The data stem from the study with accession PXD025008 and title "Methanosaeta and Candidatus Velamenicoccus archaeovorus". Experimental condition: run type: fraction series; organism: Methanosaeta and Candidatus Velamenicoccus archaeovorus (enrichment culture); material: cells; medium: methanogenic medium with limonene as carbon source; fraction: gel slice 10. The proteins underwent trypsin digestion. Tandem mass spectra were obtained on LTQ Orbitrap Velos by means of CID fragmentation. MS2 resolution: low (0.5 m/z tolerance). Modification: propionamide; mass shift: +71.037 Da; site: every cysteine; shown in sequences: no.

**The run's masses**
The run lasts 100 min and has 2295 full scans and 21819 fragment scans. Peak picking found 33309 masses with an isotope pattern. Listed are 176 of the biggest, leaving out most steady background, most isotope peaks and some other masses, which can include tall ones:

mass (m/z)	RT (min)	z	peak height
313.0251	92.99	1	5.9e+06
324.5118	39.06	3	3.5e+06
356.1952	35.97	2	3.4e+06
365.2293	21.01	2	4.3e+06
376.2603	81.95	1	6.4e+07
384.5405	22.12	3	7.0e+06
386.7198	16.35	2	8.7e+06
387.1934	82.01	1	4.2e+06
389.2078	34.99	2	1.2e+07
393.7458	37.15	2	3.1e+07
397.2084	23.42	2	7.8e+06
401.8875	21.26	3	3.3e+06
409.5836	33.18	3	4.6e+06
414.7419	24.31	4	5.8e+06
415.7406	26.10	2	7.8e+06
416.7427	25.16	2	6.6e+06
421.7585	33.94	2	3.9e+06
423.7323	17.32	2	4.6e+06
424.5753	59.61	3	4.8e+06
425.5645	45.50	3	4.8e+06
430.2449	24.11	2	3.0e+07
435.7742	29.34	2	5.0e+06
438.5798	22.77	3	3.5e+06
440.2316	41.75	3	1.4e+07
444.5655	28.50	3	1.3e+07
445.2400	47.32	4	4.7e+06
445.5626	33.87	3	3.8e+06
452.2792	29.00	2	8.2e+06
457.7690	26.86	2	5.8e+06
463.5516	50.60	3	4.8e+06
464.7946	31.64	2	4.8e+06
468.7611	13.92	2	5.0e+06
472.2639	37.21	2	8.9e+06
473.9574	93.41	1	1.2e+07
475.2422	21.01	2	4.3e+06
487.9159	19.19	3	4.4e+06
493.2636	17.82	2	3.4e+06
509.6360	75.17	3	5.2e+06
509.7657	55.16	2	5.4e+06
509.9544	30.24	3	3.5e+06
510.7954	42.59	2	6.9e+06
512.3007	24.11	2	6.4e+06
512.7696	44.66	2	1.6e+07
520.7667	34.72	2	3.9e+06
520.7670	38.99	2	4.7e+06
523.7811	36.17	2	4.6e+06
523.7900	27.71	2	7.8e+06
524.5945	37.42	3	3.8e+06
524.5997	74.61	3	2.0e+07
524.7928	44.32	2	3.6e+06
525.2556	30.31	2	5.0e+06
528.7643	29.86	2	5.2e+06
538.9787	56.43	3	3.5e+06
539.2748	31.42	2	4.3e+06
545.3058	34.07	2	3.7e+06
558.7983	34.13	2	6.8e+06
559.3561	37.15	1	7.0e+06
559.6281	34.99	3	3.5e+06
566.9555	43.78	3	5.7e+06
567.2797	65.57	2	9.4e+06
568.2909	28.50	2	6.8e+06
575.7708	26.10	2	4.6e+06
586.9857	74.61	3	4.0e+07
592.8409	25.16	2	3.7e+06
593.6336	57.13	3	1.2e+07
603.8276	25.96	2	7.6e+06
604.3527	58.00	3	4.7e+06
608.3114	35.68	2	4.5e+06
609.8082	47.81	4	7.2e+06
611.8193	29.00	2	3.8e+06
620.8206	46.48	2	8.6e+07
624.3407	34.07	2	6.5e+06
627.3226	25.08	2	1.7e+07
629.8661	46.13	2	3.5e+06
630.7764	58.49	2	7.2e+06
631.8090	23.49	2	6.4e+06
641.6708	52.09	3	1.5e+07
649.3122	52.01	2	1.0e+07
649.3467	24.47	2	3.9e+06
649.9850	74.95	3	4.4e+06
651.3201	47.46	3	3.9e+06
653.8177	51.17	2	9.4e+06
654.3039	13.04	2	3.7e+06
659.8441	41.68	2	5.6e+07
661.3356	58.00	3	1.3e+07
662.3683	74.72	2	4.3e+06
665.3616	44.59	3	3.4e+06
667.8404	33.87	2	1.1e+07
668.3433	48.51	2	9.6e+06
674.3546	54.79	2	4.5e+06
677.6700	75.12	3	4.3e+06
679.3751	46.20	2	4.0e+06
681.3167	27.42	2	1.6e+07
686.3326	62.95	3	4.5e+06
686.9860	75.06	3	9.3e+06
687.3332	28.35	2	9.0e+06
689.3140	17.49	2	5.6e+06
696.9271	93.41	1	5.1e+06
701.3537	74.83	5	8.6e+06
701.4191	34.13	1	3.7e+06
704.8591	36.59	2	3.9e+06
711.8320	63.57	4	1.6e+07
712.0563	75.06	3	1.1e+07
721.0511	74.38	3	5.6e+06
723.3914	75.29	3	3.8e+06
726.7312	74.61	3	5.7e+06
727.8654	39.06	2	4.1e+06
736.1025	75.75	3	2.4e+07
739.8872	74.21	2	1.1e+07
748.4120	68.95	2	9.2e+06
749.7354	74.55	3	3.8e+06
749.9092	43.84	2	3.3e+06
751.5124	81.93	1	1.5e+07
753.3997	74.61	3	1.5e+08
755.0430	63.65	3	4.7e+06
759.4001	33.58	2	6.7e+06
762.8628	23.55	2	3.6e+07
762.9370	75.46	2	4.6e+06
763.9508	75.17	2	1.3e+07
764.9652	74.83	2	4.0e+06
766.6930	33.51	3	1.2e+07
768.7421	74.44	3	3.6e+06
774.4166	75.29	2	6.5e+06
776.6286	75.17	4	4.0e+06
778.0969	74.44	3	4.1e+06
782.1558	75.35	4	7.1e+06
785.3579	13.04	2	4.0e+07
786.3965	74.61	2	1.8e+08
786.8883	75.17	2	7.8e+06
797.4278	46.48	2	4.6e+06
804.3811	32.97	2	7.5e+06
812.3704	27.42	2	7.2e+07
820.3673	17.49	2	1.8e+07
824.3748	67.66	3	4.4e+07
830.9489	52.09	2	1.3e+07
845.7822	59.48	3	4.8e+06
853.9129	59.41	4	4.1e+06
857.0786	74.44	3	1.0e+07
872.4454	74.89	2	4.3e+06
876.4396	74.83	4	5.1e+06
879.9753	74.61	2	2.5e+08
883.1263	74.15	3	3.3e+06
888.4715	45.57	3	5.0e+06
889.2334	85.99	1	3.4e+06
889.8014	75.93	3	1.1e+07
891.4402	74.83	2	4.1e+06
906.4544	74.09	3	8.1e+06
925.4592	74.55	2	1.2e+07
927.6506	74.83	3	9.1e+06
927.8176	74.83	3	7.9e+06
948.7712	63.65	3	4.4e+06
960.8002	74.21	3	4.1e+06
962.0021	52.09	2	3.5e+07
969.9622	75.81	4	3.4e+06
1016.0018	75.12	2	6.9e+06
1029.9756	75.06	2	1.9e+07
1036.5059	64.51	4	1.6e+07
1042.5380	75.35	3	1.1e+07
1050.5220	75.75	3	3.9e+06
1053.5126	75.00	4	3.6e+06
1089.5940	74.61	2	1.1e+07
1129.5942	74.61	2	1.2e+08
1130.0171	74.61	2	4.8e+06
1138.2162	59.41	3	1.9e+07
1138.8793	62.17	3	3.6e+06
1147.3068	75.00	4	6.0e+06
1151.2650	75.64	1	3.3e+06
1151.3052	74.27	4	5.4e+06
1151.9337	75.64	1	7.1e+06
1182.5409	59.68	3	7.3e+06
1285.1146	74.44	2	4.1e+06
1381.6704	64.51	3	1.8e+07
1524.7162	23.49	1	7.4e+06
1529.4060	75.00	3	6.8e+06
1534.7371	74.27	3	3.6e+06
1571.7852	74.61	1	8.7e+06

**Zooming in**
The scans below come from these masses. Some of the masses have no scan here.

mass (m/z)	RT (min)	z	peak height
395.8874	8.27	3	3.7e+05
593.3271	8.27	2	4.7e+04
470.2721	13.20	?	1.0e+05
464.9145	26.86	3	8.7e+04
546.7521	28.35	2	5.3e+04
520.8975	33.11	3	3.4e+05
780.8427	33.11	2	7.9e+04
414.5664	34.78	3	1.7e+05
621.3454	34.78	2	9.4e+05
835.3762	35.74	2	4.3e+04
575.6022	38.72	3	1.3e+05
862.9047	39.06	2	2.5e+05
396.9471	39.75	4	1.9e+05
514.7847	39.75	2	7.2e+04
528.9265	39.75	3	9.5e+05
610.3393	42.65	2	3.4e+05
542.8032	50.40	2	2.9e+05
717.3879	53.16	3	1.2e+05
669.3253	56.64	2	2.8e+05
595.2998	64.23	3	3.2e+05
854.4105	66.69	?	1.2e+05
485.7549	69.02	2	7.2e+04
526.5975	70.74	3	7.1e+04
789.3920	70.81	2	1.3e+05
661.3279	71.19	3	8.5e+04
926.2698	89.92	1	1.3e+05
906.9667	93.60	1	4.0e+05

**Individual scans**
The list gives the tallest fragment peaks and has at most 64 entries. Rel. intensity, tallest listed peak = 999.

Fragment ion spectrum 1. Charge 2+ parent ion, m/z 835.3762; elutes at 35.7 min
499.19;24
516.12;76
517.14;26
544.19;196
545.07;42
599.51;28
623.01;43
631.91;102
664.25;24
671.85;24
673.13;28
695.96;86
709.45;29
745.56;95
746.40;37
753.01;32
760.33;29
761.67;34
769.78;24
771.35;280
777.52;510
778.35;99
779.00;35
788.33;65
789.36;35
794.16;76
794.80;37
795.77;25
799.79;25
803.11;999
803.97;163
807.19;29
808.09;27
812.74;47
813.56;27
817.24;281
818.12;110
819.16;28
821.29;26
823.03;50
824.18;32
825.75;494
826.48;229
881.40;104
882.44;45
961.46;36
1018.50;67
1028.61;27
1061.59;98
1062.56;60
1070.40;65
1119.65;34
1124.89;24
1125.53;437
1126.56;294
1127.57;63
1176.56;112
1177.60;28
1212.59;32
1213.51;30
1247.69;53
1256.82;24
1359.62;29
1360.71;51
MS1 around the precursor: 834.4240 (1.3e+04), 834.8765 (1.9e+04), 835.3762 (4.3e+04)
Peptide: unidentified

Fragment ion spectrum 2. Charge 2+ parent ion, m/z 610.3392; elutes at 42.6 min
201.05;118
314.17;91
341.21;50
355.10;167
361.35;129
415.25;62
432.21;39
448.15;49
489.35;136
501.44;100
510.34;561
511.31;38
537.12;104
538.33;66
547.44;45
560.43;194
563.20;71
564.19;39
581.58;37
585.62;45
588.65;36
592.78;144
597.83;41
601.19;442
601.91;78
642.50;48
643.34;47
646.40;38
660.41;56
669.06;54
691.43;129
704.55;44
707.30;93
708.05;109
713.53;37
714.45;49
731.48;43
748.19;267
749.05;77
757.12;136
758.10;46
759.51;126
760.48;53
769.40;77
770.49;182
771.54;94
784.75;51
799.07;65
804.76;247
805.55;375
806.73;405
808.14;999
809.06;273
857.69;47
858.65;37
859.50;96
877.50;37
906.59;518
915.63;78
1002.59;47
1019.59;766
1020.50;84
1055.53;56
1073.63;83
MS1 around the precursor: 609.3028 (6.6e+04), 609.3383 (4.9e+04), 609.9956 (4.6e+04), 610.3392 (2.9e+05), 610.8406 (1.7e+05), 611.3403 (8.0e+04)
Peptide: TVITNMAQTLK, probability 99%
Identified fragments: 201.05: b(2); 314.17: b(3); 361.35: y(3); 415.25: b(4); 489.35: y(4); 501.44: y(9)-H2O++ or a(5); 510.34: y(9)++; 560.43: y(5); 601.19: p-H2O++; 642.50: b(6)-H2O; 660.41: b(6); 691.43: y(6); 713.53: b(7)-H2O; 714.45: b(7)-NH3; 731.48: b(7); 805.55: y(7); 859.50: b(8); 906.59: y(8); 1002.59: y(9)-NH3; 1019.59: y(9); 1020.50: y(9) isotope; 1055.53: b(10)-H2O; 1073.63: b(10)

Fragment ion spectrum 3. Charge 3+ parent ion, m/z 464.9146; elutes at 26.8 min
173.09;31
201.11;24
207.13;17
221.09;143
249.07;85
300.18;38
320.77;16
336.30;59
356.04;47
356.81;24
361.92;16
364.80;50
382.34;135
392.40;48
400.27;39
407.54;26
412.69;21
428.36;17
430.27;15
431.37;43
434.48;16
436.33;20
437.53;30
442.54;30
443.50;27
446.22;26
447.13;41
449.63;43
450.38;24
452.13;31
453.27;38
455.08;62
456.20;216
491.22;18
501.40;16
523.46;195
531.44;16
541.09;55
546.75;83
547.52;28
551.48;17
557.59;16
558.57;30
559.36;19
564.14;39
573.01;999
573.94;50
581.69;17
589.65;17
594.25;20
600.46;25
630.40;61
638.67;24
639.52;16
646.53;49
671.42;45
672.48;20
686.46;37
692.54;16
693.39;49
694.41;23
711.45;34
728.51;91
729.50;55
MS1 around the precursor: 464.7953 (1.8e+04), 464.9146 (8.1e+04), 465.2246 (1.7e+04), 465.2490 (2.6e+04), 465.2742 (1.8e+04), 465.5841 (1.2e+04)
Peptide: TFVM[+15.9949]VKPDGVQR, probability 99%
Identified fragments: 221.09: a(2); 249.07: b(2); 336.30: y(6)++; 382.34: y(10)+++; 400.27: y(7)++; 523.46: y(9)++; 573.01: y(10)++; 671.42: y(6); 672.48: y(6) isotope

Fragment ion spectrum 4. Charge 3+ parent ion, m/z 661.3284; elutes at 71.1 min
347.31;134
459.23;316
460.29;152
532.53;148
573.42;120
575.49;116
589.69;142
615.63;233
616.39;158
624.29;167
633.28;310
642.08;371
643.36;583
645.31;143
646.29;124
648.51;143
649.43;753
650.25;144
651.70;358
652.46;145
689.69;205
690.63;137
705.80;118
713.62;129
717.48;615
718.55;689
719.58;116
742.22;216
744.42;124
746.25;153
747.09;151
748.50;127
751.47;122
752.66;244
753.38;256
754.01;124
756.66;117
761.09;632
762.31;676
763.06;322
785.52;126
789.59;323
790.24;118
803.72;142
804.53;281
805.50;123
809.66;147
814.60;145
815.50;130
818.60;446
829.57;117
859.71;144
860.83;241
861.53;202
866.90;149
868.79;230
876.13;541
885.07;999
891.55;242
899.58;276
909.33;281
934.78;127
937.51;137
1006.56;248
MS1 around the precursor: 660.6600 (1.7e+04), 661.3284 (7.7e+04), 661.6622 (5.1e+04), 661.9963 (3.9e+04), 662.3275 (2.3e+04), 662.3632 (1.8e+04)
Peptide: NVNMPWSFDSSGSILTVK, probability 99%
Identified fragments: 347.31: y(3); 459.23: b(4); 460.29: y(4); 573.42: y(5); 589.69: b(10)++; 633.28: b(11)++; 717.48: y(7); 762.31: y(14)++ or b(14)++; 804.53: y(8); 805.50: y(8) isotope; 818.60: b(15)++; 885.07: y(16)++; 891.55: y(9); 934.78: y(17)++; 1006.56: y(10)

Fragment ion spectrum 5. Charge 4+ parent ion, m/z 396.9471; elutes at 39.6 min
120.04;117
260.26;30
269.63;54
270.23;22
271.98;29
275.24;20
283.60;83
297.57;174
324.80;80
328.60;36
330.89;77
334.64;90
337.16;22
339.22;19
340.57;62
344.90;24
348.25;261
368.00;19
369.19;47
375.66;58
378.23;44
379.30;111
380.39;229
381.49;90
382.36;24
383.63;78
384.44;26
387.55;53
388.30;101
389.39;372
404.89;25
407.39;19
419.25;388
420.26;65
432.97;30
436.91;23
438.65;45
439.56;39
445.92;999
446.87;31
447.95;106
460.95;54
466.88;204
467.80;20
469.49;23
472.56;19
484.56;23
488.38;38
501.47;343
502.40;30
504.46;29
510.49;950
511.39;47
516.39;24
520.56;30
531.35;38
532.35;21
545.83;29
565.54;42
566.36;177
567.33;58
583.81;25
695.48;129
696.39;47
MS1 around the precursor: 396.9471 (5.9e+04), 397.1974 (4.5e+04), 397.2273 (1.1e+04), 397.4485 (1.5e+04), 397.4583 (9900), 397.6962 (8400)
Peptide: RDFFEIEDKTER, probability 99%
Identified fragments: 120.04: imm. F; 283.60: b(4)++; 297.57: y(7)+++; 324.80: y(5)++; 348.25: b(5)++; 380.39: y(6)-H2O++; 388.30: y(3)-NH3 or b(9)-H2O+++; 389.39: y(6)++; 419.25: b(3); 420.26: b(3) isotope; 445.92: y(7)++; 501.47: y(8)-H2O++; 510.49: y(8)++; 566.36: b(4); 567.33: b(4) isotope; 583.81: y(9)++; 695.48: b(5); 696.39: b(5) isotope

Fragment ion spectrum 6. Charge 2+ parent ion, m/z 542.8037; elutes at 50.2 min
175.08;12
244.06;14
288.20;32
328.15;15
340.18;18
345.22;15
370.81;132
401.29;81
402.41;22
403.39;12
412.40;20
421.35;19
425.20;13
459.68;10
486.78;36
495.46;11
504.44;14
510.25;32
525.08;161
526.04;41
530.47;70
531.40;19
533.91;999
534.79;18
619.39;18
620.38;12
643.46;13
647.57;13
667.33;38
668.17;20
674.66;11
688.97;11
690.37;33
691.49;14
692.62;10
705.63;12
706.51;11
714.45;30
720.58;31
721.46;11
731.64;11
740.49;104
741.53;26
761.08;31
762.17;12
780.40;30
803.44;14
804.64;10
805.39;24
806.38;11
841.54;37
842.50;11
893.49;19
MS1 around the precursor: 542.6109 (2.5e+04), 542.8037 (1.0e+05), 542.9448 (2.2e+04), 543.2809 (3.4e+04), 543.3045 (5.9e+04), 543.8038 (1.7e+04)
Peptide: QDTPLELIR, probability 99%
Identified fragments: 288.20: y(2); 370.81: y(6)++; 401.29: y(3); 402.41: y(3) isotope; 412.40: y(7)-H2O++; 530.47: y(4); 531.40: y(4) isotope; 533.91: p-H2O++; 667.33: b(6)-NH3; 668.17: b(6)-NH3 isotope; 740.49: y(6); 741.53: y(6) isotope; 780.40: b(7)-NH3; 841.54: y(7); 842.50: y(7) isotope

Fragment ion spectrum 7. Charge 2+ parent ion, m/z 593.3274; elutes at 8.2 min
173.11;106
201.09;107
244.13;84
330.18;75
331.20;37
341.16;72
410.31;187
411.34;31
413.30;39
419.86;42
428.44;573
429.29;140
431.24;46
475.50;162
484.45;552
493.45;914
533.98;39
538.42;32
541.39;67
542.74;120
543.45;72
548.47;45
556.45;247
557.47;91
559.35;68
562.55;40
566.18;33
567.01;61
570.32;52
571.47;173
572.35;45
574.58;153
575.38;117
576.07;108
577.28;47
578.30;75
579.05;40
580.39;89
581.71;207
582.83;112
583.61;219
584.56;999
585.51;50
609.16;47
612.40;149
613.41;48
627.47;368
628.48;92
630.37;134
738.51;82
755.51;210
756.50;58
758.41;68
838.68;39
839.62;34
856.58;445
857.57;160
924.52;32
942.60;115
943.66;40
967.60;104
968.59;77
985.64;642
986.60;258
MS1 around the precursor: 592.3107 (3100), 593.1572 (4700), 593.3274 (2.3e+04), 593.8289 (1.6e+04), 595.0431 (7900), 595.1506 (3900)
Peptide: TVETQAKPSPK, probability 99%
Identified fragments: 173.11: a(2); 201.09: b(2); 244.13: y(2); 330.18: b(3); 410.31: y(4)-H2O; 413.30: b(4)-H2O; 428.44: y(4) or b(8)++; 431.24: b(4); 484.45: y(9)-H2O++; 493.45: y(9)++; 538.42: y(5)-H2O; 541.39: b(5)-H2O; 556.45: y(5); 557.47: y(5) isotope; 559.35: b(5); 584.56: p-H2O++; 612.40: b(6)-H2O; 627.47: y(6); 628.48: y(6) isotope; 630.37: b(6); 738.51: y(7)-NH3; 755.51: y(7); 756.50: y(7) isotope; 758.41: b(7); 856.58: y(8); 857.57: y(8) isotope; 924.52: b(9)-H2O; 942.60: b(9); 943.66: b(9) isotope; 967.60: y(9)-H2O; 985.64: y(9); 986.60: y(9) isotope

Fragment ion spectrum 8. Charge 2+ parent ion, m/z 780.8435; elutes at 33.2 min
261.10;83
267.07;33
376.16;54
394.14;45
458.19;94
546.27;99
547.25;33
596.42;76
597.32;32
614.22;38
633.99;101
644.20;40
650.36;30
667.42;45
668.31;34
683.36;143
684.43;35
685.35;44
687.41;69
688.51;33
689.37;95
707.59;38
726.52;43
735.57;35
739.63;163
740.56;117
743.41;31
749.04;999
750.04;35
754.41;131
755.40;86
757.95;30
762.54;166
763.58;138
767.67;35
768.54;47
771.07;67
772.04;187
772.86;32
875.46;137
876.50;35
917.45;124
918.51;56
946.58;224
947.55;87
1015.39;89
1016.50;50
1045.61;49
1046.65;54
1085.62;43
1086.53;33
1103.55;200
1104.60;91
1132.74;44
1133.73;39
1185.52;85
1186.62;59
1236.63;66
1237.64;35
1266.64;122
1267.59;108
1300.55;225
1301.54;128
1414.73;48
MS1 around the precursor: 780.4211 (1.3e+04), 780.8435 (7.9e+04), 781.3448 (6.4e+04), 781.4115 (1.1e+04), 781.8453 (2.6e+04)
Peptide: M[+15.9949]FYGEYAHGIDNK, probability 99%
Identified fragments: 261.10: y(2); 267.07: a(2); 376.16: y(3); 458.19: b(3); 546.27: y(5); 547.25: y(5) isotope; 633.99: y(11)++; 644.20: b(5); 683.36: y(6); 684.43: y(6) isotope; 754.41: y(7); 772.04: p-H2O++; 917.45: y(8); 918.51: y(8) isotope; 1015.39: b(8); 1016.50: b(8) isotope; 1046.65: y(9); 1085.62: y(10)-H2O; 1103.55: y(10); 1104.60: y(10) isotope; 1185.52: b(10); 1186.62: b(10) isotope; 1266.64: y(11); 1267.59: y(11) isotope; 1300.55: b(11); 1301.54: b(11) isotope; 1414.73: b(12)

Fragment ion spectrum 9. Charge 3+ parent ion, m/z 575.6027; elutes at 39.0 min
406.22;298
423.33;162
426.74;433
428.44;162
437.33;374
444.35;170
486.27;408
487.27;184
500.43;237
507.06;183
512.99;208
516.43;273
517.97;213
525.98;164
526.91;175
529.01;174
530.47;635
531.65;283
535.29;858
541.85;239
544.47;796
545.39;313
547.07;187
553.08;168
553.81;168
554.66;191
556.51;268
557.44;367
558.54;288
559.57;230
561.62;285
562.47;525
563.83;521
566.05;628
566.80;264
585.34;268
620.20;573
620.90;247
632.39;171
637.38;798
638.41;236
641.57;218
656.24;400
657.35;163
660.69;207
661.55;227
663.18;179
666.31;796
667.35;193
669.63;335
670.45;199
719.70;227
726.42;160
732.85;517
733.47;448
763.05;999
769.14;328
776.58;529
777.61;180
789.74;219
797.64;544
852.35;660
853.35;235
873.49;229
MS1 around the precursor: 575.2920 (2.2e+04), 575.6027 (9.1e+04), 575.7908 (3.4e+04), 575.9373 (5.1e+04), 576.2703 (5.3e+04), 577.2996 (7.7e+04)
Peptide: TGDIVVAGNNFGCGSSR, probability 99%
Identified fragments: 406.22: y(4); 486.27: b(5); 507.06: y(9)++; 535.29: y(10)++; 585.34: b(6); 620.20: y(12)++; 637.38: y(6); 638.41: y(6) isotope; 656.24: b(7); 657.35: b(7) isotope; 669.63: y(13)++; 726.42: y(14)++

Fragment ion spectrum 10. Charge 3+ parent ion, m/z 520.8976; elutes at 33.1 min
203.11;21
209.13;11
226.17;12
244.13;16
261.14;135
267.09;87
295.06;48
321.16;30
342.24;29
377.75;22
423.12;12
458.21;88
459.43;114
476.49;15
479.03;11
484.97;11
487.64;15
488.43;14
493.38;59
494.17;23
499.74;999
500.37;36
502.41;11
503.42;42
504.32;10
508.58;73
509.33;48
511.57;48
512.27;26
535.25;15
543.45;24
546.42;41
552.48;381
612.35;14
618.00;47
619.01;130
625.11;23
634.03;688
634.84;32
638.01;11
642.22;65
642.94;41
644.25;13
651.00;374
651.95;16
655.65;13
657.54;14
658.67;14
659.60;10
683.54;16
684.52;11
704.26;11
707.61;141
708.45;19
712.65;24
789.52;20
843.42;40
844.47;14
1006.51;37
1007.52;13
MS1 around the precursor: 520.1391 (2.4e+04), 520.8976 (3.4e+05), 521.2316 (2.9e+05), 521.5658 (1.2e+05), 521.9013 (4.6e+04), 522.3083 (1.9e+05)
The same neutral mass as scan 8, at another charge and at about the same time. Shared peaks include scan 8's b(3), y(2), y(5) and y(11)++.
Peptide: M[+15.9949]FYGEYAHGIDNK, probability 99%
Identified fragments: 261.14: y(2); 267.09: a(2); 295.06: b(2); 342.24: y(6)++; 377.75: y(7)++; 458.21: b(3); 459.43: y(8)++; 543.45: y(10)-H2O++; 546.42: y(5); 552.48: y(10)++; 634.03: y(11)++; 651.00: b(11)++; 707.61: y(12)++ or b(12)++

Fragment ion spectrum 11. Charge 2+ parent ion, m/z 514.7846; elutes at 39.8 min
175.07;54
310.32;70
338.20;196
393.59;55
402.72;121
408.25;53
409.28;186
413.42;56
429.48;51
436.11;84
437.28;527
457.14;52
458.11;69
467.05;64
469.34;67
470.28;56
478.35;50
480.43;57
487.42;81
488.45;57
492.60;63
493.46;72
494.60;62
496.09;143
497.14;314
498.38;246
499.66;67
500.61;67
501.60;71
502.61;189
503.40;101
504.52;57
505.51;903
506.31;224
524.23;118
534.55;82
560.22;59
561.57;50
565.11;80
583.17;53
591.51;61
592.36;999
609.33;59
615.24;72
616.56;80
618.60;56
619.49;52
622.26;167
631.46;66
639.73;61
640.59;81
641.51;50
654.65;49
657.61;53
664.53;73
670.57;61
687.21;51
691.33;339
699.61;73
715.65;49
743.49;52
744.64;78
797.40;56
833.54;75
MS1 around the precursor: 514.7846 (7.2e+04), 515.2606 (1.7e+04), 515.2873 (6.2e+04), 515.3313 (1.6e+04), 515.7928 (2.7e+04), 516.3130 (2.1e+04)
Peptide: [-17.0265]-QLIVSGETAK, probability 70%; alternatively something else, probability 30%
Identified fragments: 338.20: b(3); 402.72: y(8)++; 409.28: a(4); 437.28: b(4); 505.51: p-H2O++; 524.23: b(5); 592.36: y(6); 691.33: y(7)

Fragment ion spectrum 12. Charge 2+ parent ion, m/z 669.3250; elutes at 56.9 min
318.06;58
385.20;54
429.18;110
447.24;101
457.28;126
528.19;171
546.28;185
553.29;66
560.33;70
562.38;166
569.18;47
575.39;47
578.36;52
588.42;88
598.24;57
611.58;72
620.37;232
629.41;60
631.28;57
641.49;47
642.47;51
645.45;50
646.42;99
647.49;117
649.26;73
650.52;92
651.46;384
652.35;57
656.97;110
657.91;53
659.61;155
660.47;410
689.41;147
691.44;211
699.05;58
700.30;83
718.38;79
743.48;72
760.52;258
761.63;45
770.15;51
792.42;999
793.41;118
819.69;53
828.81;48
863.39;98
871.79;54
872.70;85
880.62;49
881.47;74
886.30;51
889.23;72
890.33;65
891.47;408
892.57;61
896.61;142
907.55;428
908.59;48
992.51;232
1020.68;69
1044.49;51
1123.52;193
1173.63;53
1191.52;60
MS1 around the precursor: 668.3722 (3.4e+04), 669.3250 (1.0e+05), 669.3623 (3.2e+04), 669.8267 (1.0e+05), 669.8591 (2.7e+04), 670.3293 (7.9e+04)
Peptide: VDMTVTAYYFK, probability 99%
Identified fragments: 429.18: b(4)-H2O; 447.24: b(4); 457.28: y(3); 528.19: b(5)-H2O; 546.28: b(5); 562.38: y(9)++; 620.37: y(4); 629.41: b(6)-H2O; 660.47: p-H2O++; 691.44: y(5); 700.30: b(7)-H2O; 718.38: b(7); 792.42: y(6); 793.41: y(6) isotope; 863.39: b(8)-H2O; 881.47: b(8); 891.47: y(7); 892.57: y(7) isotope; 992.51: y(8); 1044.49: b(9); 1123.52: y(9); 1173.63: b(10)-H2O; 1191.52: b(10)

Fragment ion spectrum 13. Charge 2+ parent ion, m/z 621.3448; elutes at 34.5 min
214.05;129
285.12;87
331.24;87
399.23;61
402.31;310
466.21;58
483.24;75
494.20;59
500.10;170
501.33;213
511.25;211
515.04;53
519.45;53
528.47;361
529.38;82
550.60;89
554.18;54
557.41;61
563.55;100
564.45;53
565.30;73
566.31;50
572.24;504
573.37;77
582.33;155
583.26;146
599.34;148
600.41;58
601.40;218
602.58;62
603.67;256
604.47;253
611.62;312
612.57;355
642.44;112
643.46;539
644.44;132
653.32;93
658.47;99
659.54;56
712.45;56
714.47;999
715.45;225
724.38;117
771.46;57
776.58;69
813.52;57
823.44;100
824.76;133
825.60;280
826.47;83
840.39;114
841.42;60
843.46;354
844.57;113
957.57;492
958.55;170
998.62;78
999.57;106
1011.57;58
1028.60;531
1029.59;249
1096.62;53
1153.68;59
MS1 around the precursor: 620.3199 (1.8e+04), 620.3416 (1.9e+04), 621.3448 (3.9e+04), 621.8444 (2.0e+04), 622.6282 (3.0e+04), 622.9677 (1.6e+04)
Peptide: VNANEAAAVAALK, probability 99%
Identified fragments: 214.05: b(2); 285.12: b(3); 331.24: y(3); 399.23: b(4); 402.31: y(4); 501.33: y(5); 511.25: b(5)-NH3; 515.04: y(11)++; 572.24: y(6) or y(12)++; 582.33: b(6)-NH3; 599.34: b(6); 600.41: b(6) isotope; 612.57: p-H2O++; 643.46: y(7); 644.44: y(7) isotope; 653.32: b(7)-NH3; 714.47: y(8); 715.45: y(8) isotope; 724.38: b(8)-NH3; 823.44: b(9)-NH3; 825.60: y(9)-H2O; 840.39: b(9); 841.42: b(9) isotope; 843.46: y(9); 844.57: y(9) isotope; 957.57: y(10); 958.55: y(10) isotope; 1011.57: y(11)-NH3; 1028.60: y(11); 1029.59: y(11) isotope

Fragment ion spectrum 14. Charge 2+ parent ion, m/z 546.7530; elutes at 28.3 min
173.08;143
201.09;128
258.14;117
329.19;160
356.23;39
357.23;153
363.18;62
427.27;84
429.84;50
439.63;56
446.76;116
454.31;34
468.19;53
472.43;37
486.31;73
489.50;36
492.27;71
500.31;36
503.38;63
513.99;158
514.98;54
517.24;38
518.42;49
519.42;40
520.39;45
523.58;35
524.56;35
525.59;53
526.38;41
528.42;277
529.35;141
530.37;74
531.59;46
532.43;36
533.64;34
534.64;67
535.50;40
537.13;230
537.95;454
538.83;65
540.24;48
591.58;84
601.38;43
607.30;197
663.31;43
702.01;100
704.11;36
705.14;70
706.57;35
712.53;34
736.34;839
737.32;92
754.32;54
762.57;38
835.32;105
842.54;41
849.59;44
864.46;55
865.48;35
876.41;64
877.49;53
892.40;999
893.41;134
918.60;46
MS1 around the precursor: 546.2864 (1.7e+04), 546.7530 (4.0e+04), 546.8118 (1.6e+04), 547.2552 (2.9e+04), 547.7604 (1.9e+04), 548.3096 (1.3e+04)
Peptide: SLGVEDEGMR, probability 99%
Identified fragments: 173.08: a(2); 201.09: b(2); 258.14: b(3); 329.19: a(4); 357.23: b(4); 363.18: y(3); 446.76: y(8)++; 468.19: b(5)-H2O; 486.31: b(5); 492.27: y(4); 537.95: p-H2O++; 601.38: b(6); 607.30: y(5); 736.34: y(6); 737.32: y(6) isotope; 835.32: y(7); 892.40: y(8); 893.41: y(8) isotope

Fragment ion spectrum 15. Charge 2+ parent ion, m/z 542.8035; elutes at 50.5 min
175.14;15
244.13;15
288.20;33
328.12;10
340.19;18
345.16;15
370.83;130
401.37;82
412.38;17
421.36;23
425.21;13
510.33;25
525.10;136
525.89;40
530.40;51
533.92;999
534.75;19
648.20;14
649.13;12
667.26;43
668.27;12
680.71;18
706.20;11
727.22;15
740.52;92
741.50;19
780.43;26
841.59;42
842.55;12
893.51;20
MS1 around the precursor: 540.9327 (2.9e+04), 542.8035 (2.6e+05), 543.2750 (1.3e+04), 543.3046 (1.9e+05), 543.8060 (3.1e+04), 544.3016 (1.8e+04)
Same precursor as scan 6 and at about the same time. Recurring here: scan 6's y(2), y(3), y(4), y(6), y(6)++ and y(7).
Peptide: QDTPLELIR, probability 99%
Identified fragments: 175.14: y(1); 288.20: y(2); 370.83: y(6)++; 401.37: y(3); 421.36: y(7)++; 530.40: y(4); 533.92: p-H2O++; 667.26: b(6)-NH3; 668.27: b(6)-NH3 isotope; 740.52: y(6); 741.50: y(6) isotope; 780.43: b(7)-NH3; 841.59: y(7); 842.55: y(7) isotope

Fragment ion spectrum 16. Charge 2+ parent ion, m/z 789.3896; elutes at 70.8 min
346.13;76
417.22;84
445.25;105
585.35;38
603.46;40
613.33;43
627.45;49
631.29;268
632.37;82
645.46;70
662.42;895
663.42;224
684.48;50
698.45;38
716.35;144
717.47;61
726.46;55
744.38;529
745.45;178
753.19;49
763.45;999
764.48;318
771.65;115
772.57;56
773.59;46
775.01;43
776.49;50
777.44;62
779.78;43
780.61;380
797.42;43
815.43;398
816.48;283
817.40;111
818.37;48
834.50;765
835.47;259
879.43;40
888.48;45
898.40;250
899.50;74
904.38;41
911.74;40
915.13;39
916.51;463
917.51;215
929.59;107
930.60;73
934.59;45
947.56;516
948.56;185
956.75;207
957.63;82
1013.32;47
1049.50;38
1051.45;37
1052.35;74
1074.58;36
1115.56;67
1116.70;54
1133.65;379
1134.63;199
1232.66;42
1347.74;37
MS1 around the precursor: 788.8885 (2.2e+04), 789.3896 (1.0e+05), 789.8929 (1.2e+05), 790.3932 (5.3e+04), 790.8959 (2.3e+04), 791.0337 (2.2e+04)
Peptide: MVDVWLATPFEGGR, probability 99%
Identified fragments: 346.13: b(3); 417.22: a(4); 445.25: b(4); 603.46: a(5); 613.33: b(5)-H2O; 631.29: b(5); 632.37: b(5) isotope; 662.42: y(6); 663.42: y(6) isotope; 716.35: a(6); 726.46: b(6)-H2O; 744.38: b(6); 763.45: y(7); 764.48: y(7) isotope; 780.61: p-H2O++; 797.42: b(7)-H2O; 815.43: b(7); 834.50: y(8); 835.47: y(8) isotope; 888.48: a(8); 898.40: b(8)-H2O; 916.51: b(8); 917.51: b(8) isotope; 929.59: y(9)-H2O; 947.56: y(9); 948.56: y(9) isotope; 1115.56: y(10)-H2O; 1133.65: y(10); 1134.63: y(10) isotope; 1232.66: y(11); 1347.74: y(12)

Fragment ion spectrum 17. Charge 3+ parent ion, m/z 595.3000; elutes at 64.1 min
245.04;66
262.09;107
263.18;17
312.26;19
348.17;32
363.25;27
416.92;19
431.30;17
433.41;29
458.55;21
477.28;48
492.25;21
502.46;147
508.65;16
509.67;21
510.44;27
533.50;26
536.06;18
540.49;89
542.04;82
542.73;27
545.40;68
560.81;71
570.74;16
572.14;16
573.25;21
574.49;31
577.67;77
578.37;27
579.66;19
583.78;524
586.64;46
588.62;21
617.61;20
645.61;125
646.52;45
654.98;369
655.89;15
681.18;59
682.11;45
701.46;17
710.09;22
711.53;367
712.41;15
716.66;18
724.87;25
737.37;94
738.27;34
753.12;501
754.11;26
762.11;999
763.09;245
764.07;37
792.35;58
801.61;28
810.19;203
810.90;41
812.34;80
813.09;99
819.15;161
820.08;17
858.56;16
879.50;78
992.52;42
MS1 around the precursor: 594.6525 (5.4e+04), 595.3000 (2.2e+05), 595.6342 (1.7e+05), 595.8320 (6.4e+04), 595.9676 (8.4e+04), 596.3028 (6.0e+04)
Peptide: FNTIDQAEKFLESGGK, probability 99%
Identified fragments: 245.04: b(2)-NH3; 262.09: b(2); 348.17: y(4); 363.25: b(3); 433.41: y(8)++; 477.28: y(5); 502.46: y(14)-H2O+++; 533.50: y(10)++; 540.49: y(15)-H2O+++; 654.98: y(12)++; 711.53: y(13)++; 737.37: y(7); 738.27: y(7) isotope; 753.12: y(14)-H2O++ or b(13)-H2O++; 762.11: y(14)++; 819.15: y(15)++

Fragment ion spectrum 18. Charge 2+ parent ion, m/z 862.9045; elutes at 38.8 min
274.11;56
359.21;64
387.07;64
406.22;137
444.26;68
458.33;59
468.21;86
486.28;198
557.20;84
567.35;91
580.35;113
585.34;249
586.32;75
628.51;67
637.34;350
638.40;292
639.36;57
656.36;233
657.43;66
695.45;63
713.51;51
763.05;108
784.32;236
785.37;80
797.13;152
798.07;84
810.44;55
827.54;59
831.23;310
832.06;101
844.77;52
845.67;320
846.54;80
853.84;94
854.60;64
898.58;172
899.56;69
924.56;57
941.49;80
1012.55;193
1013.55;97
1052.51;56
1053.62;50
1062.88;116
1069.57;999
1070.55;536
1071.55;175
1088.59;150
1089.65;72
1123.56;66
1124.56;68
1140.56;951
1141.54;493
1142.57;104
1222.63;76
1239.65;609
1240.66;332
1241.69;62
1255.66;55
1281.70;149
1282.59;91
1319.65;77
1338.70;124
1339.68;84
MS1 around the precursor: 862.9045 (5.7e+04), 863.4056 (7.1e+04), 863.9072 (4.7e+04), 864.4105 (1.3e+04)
The same neutral mass as scan 9, at another charge and at about the same time. Shared peaks include that scan's b(5), b(6), b(7), y(4) and y(6).
Peptide: TGDIVVAGNNFGCGSSR, probability 99%
Identified fragments: 274.11: b(3); 359.21: a(4); 406.22: y(4); 458.33: a(5); 468.21: b(5)-H2O; 486.28: b(5); 567.35: b(6)-H2O; 580.35: y(5); 585.34: b(6); 586.32: b(6) isotope; 628.51: a(7); 637.34: y(6); 656.36: b(7); 657.43: b(7) isotope; 695.45: b(8)-H2O; 713.51: b(8); 784.32: y(7); 785.37: y(7) isotope; 810.44: b(9)-NH3; 827.54: b(9); 853.84: p-H2O++; 898.58: y(8); 899.56: y(8) isotope; 924.56: b(10)-NH3; 941.49: b(10); 1012.55: y(9); 1013.55: y(9) isotope; 1052.51: y(10)-NH3; 1069.57: y(10); 1070.55: y(10) isotope; 1088.59: b(11); 1089.65: b(11) isotope; 1123.56: y(11)-NH3; 1140.56: y(11); 1141.54: y(11) isotope; 1222.63: y(12)-NH3; 1239.65: y(12); 1240.66: y(12) isotope; 1319.65: b(13); 1338.70: y(13); 1339.68: y(13) isotope

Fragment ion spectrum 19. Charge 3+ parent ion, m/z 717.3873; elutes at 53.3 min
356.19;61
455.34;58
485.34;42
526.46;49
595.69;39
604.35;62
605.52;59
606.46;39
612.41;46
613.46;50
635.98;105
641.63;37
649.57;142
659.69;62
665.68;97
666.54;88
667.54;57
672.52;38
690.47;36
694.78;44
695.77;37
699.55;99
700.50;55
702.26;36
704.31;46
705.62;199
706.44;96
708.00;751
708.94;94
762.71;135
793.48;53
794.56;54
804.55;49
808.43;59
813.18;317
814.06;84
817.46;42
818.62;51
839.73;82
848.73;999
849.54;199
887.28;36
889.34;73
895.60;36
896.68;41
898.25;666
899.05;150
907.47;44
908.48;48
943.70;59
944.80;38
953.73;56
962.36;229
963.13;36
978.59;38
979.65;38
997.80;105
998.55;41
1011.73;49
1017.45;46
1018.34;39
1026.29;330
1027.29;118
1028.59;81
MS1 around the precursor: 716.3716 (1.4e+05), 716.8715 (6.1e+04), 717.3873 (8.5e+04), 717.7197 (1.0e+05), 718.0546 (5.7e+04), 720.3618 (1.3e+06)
Peptide: VGAQVATLLSDEGHNVVVVDK, probability 99%
Identified fragments: 356.19: b(4); 649.57: y(12)++; 665.68: y(19)+++; 705.62: y(13)++; 762.71: y(14)++; 813.18: y(15)++; 848.73: y(16)++; 895.60: b(18)++; 898.25: y(17)++; 962.36: y(18)++; 997.80: y(19)++; 1026.29: y(20)++

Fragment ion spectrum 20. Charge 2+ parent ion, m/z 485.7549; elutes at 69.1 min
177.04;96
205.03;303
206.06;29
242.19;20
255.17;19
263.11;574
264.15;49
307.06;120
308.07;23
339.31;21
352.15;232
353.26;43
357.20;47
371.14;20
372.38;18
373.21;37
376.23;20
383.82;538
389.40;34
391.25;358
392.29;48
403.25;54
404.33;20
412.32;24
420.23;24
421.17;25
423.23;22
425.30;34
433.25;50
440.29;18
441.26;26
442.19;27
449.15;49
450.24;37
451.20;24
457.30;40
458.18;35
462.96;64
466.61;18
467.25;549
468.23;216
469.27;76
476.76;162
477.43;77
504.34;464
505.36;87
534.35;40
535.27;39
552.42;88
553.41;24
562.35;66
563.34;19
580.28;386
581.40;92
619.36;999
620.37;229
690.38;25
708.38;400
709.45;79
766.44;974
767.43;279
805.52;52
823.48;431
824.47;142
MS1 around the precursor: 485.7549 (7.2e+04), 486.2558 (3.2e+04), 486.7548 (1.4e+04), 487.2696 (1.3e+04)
Peptide: FGFDLKPF, probability 99%
Identified fragments: 177.04: a(2); 205.03: b(2); 263.11: y(2); 352.15: b(3); 353.26: b(3) isotope; 373.21: y(3)-H2O; 383.82: y(6)++; 391.25: y(3); 392.29: y(3) isotope; 412.32: y(7)++; 449.15: b(4)-H2O; 467.25: b(4); 468.23: b(4) isotope; 476.76: p-H2O++; 504.34: y(4); 505.36: y(4) isotope; 562.35: b(5)-H2O; 563.34: b(5)-H2O isotope; 580.28: b(5); 581.40: b(5) isotope; 619.36: y(5); 620.37: y(5) isotope; 690.38: b(6)-H2O; 708.38: b(6); 709.45: b(6) isotope; 766.44: y(6); 767.43: y(6) isotope; 823.48: y(7); 824.47: y(7) isotope

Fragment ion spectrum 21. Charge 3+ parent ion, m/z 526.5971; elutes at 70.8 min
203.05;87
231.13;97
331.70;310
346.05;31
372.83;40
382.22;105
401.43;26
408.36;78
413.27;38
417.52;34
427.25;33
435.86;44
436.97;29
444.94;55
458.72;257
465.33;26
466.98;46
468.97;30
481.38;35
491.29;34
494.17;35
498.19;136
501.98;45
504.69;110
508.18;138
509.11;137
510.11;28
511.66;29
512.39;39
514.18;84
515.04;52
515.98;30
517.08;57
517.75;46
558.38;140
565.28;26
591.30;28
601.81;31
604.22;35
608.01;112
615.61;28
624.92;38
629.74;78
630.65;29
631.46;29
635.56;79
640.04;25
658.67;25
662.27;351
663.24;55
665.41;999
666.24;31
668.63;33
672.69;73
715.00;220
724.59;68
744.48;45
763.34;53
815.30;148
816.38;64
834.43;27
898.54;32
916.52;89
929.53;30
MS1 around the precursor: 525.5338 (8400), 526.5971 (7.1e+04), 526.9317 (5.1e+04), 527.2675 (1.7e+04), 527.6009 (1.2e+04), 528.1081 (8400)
The same neutral mass as scan 16, at another charge and at about the same time. Recurring here: that scan's b(3), b(7), b(8), y(6), y(7) and y(8).
Peptide: MVDVWLATPFEGGR, probability 99%
Identified fragments: 203.05: a(2); 231.13: b(2); 331.70: y(6)++; 346.05: b(3); 382.22: y(7)++; 458.72: b(8)++; 498.19: b(9)-H2O++; 558.38: y(10)-H2O++; 565.28: y(5); 608.01: y(11)-H2O++; 662.27: y(6); 663.24: y(6) isotope; 715.00: y(13)-H2O++; 763.34: y(7); 815.30: b(7); 834.43: y(8); 916.52: b(8)

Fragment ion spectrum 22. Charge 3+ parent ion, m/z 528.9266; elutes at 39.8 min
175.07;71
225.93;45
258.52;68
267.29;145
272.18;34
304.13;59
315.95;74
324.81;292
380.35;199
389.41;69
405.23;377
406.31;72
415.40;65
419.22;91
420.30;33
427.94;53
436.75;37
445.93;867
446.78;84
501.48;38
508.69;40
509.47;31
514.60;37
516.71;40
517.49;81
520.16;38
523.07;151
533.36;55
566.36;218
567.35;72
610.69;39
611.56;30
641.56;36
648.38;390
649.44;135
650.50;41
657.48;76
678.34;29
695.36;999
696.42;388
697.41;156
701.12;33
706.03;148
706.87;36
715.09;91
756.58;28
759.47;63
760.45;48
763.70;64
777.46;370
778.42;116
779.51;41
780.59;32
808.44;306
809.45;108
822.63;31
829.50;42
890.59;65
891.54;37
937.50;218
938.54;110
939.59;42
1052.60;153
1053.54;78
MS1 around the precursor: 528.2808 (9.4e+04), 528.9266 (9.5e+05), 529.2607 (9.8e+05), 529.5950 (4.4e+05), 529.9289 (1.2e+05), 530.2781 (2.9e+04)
The same neutral mass as scan 5, in a different charge state and at about the same time. Recurring here: scan 5's b(3), b(4), b(5), y(5)++, y(6)++ and y(7)++.
Peptide: RDFFEIEDKTER, probability 99%
Identified fragments: 175.07: y(1); 267.29: y(4)++; 272.18: b(2); 304.13: y(2); 324.81: y(5)++; 380.35: y(6)-H2O++; 389.41: y(6)++; 405.23: y(3); 406.31: y(3) isotope; 419.22: b(3); 420.30: b(3) isotope; 445.93: y(7)++; 523.07: p-H2O+++; 533.36: y(4); 566.36: b(4); 567.35: b(4) isotope; 641.56: b(10)++; 648.38: y(5); 649.44: y(5) isotope; 657.48: y(10)++; 678.34: b(5)-NH3; 695.36: b(5); 696.42: b(5) isotope; 706.03: b(11)++ or y(11)-H2O++; 715.09: y(11)++; 777.46: y(6); 778.42: y(6) isotope; 808.44: b(6); 809.45: b(6) isotope; 890.59: y(7); 891.54: y(7) isotope; 937.50: b(7); 938.54: b(7) isotope; 1052.60: b(8); 1053.54: b(8) isotope

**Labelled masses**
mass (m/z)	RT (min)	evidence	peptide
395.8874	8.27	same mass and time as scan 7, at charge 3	TVETQAKPSPK
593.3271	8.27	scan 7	TVETQAKPSPK
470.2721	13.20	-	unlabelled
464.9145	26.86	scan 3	TFVM[+15.9949]VKPDGVQR
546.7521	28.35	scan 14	SLGVEDEGMR
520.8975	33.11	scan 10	M[+15.9949]FYGEYAHGIDNK
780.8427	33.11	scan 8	M[+15.9949]FYGEYAHGIDNK
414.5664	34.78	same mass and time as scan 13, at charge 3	VNANEAAAVAALK
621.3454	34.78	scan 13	VNANEAAAVAALK
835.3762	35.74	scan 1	unlabelled
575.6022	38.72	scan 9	TGDIVVAGNNFGCGSSR
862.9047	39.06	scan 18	TGDIVVAGNNFGCGSSR
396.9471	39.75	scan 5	RDFFEIEDKTER
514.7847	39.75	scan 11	[-17.0265]-QLIVSGETAK (uncertain)
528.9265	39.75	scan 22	RDFFEIEDKTER
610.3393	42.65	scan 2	TVITNMAQTLK
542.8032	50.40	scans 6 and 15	QDTPLELIR
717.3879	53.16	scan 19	VGAQVATLLSDEGHNVVVVDK
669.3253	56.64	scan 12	VDMTVTAYYFK
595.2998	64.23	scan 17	FNTIDQAEKFLESGGK
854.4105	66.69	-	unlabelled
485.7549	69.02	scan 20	FGFDLKPF
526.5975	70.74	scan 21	MVDVWLATPFEGGR
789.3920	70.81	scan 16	MVDVWLATPFEGGR
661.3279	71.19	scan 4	NVNMPWSFDSSGSILTVK
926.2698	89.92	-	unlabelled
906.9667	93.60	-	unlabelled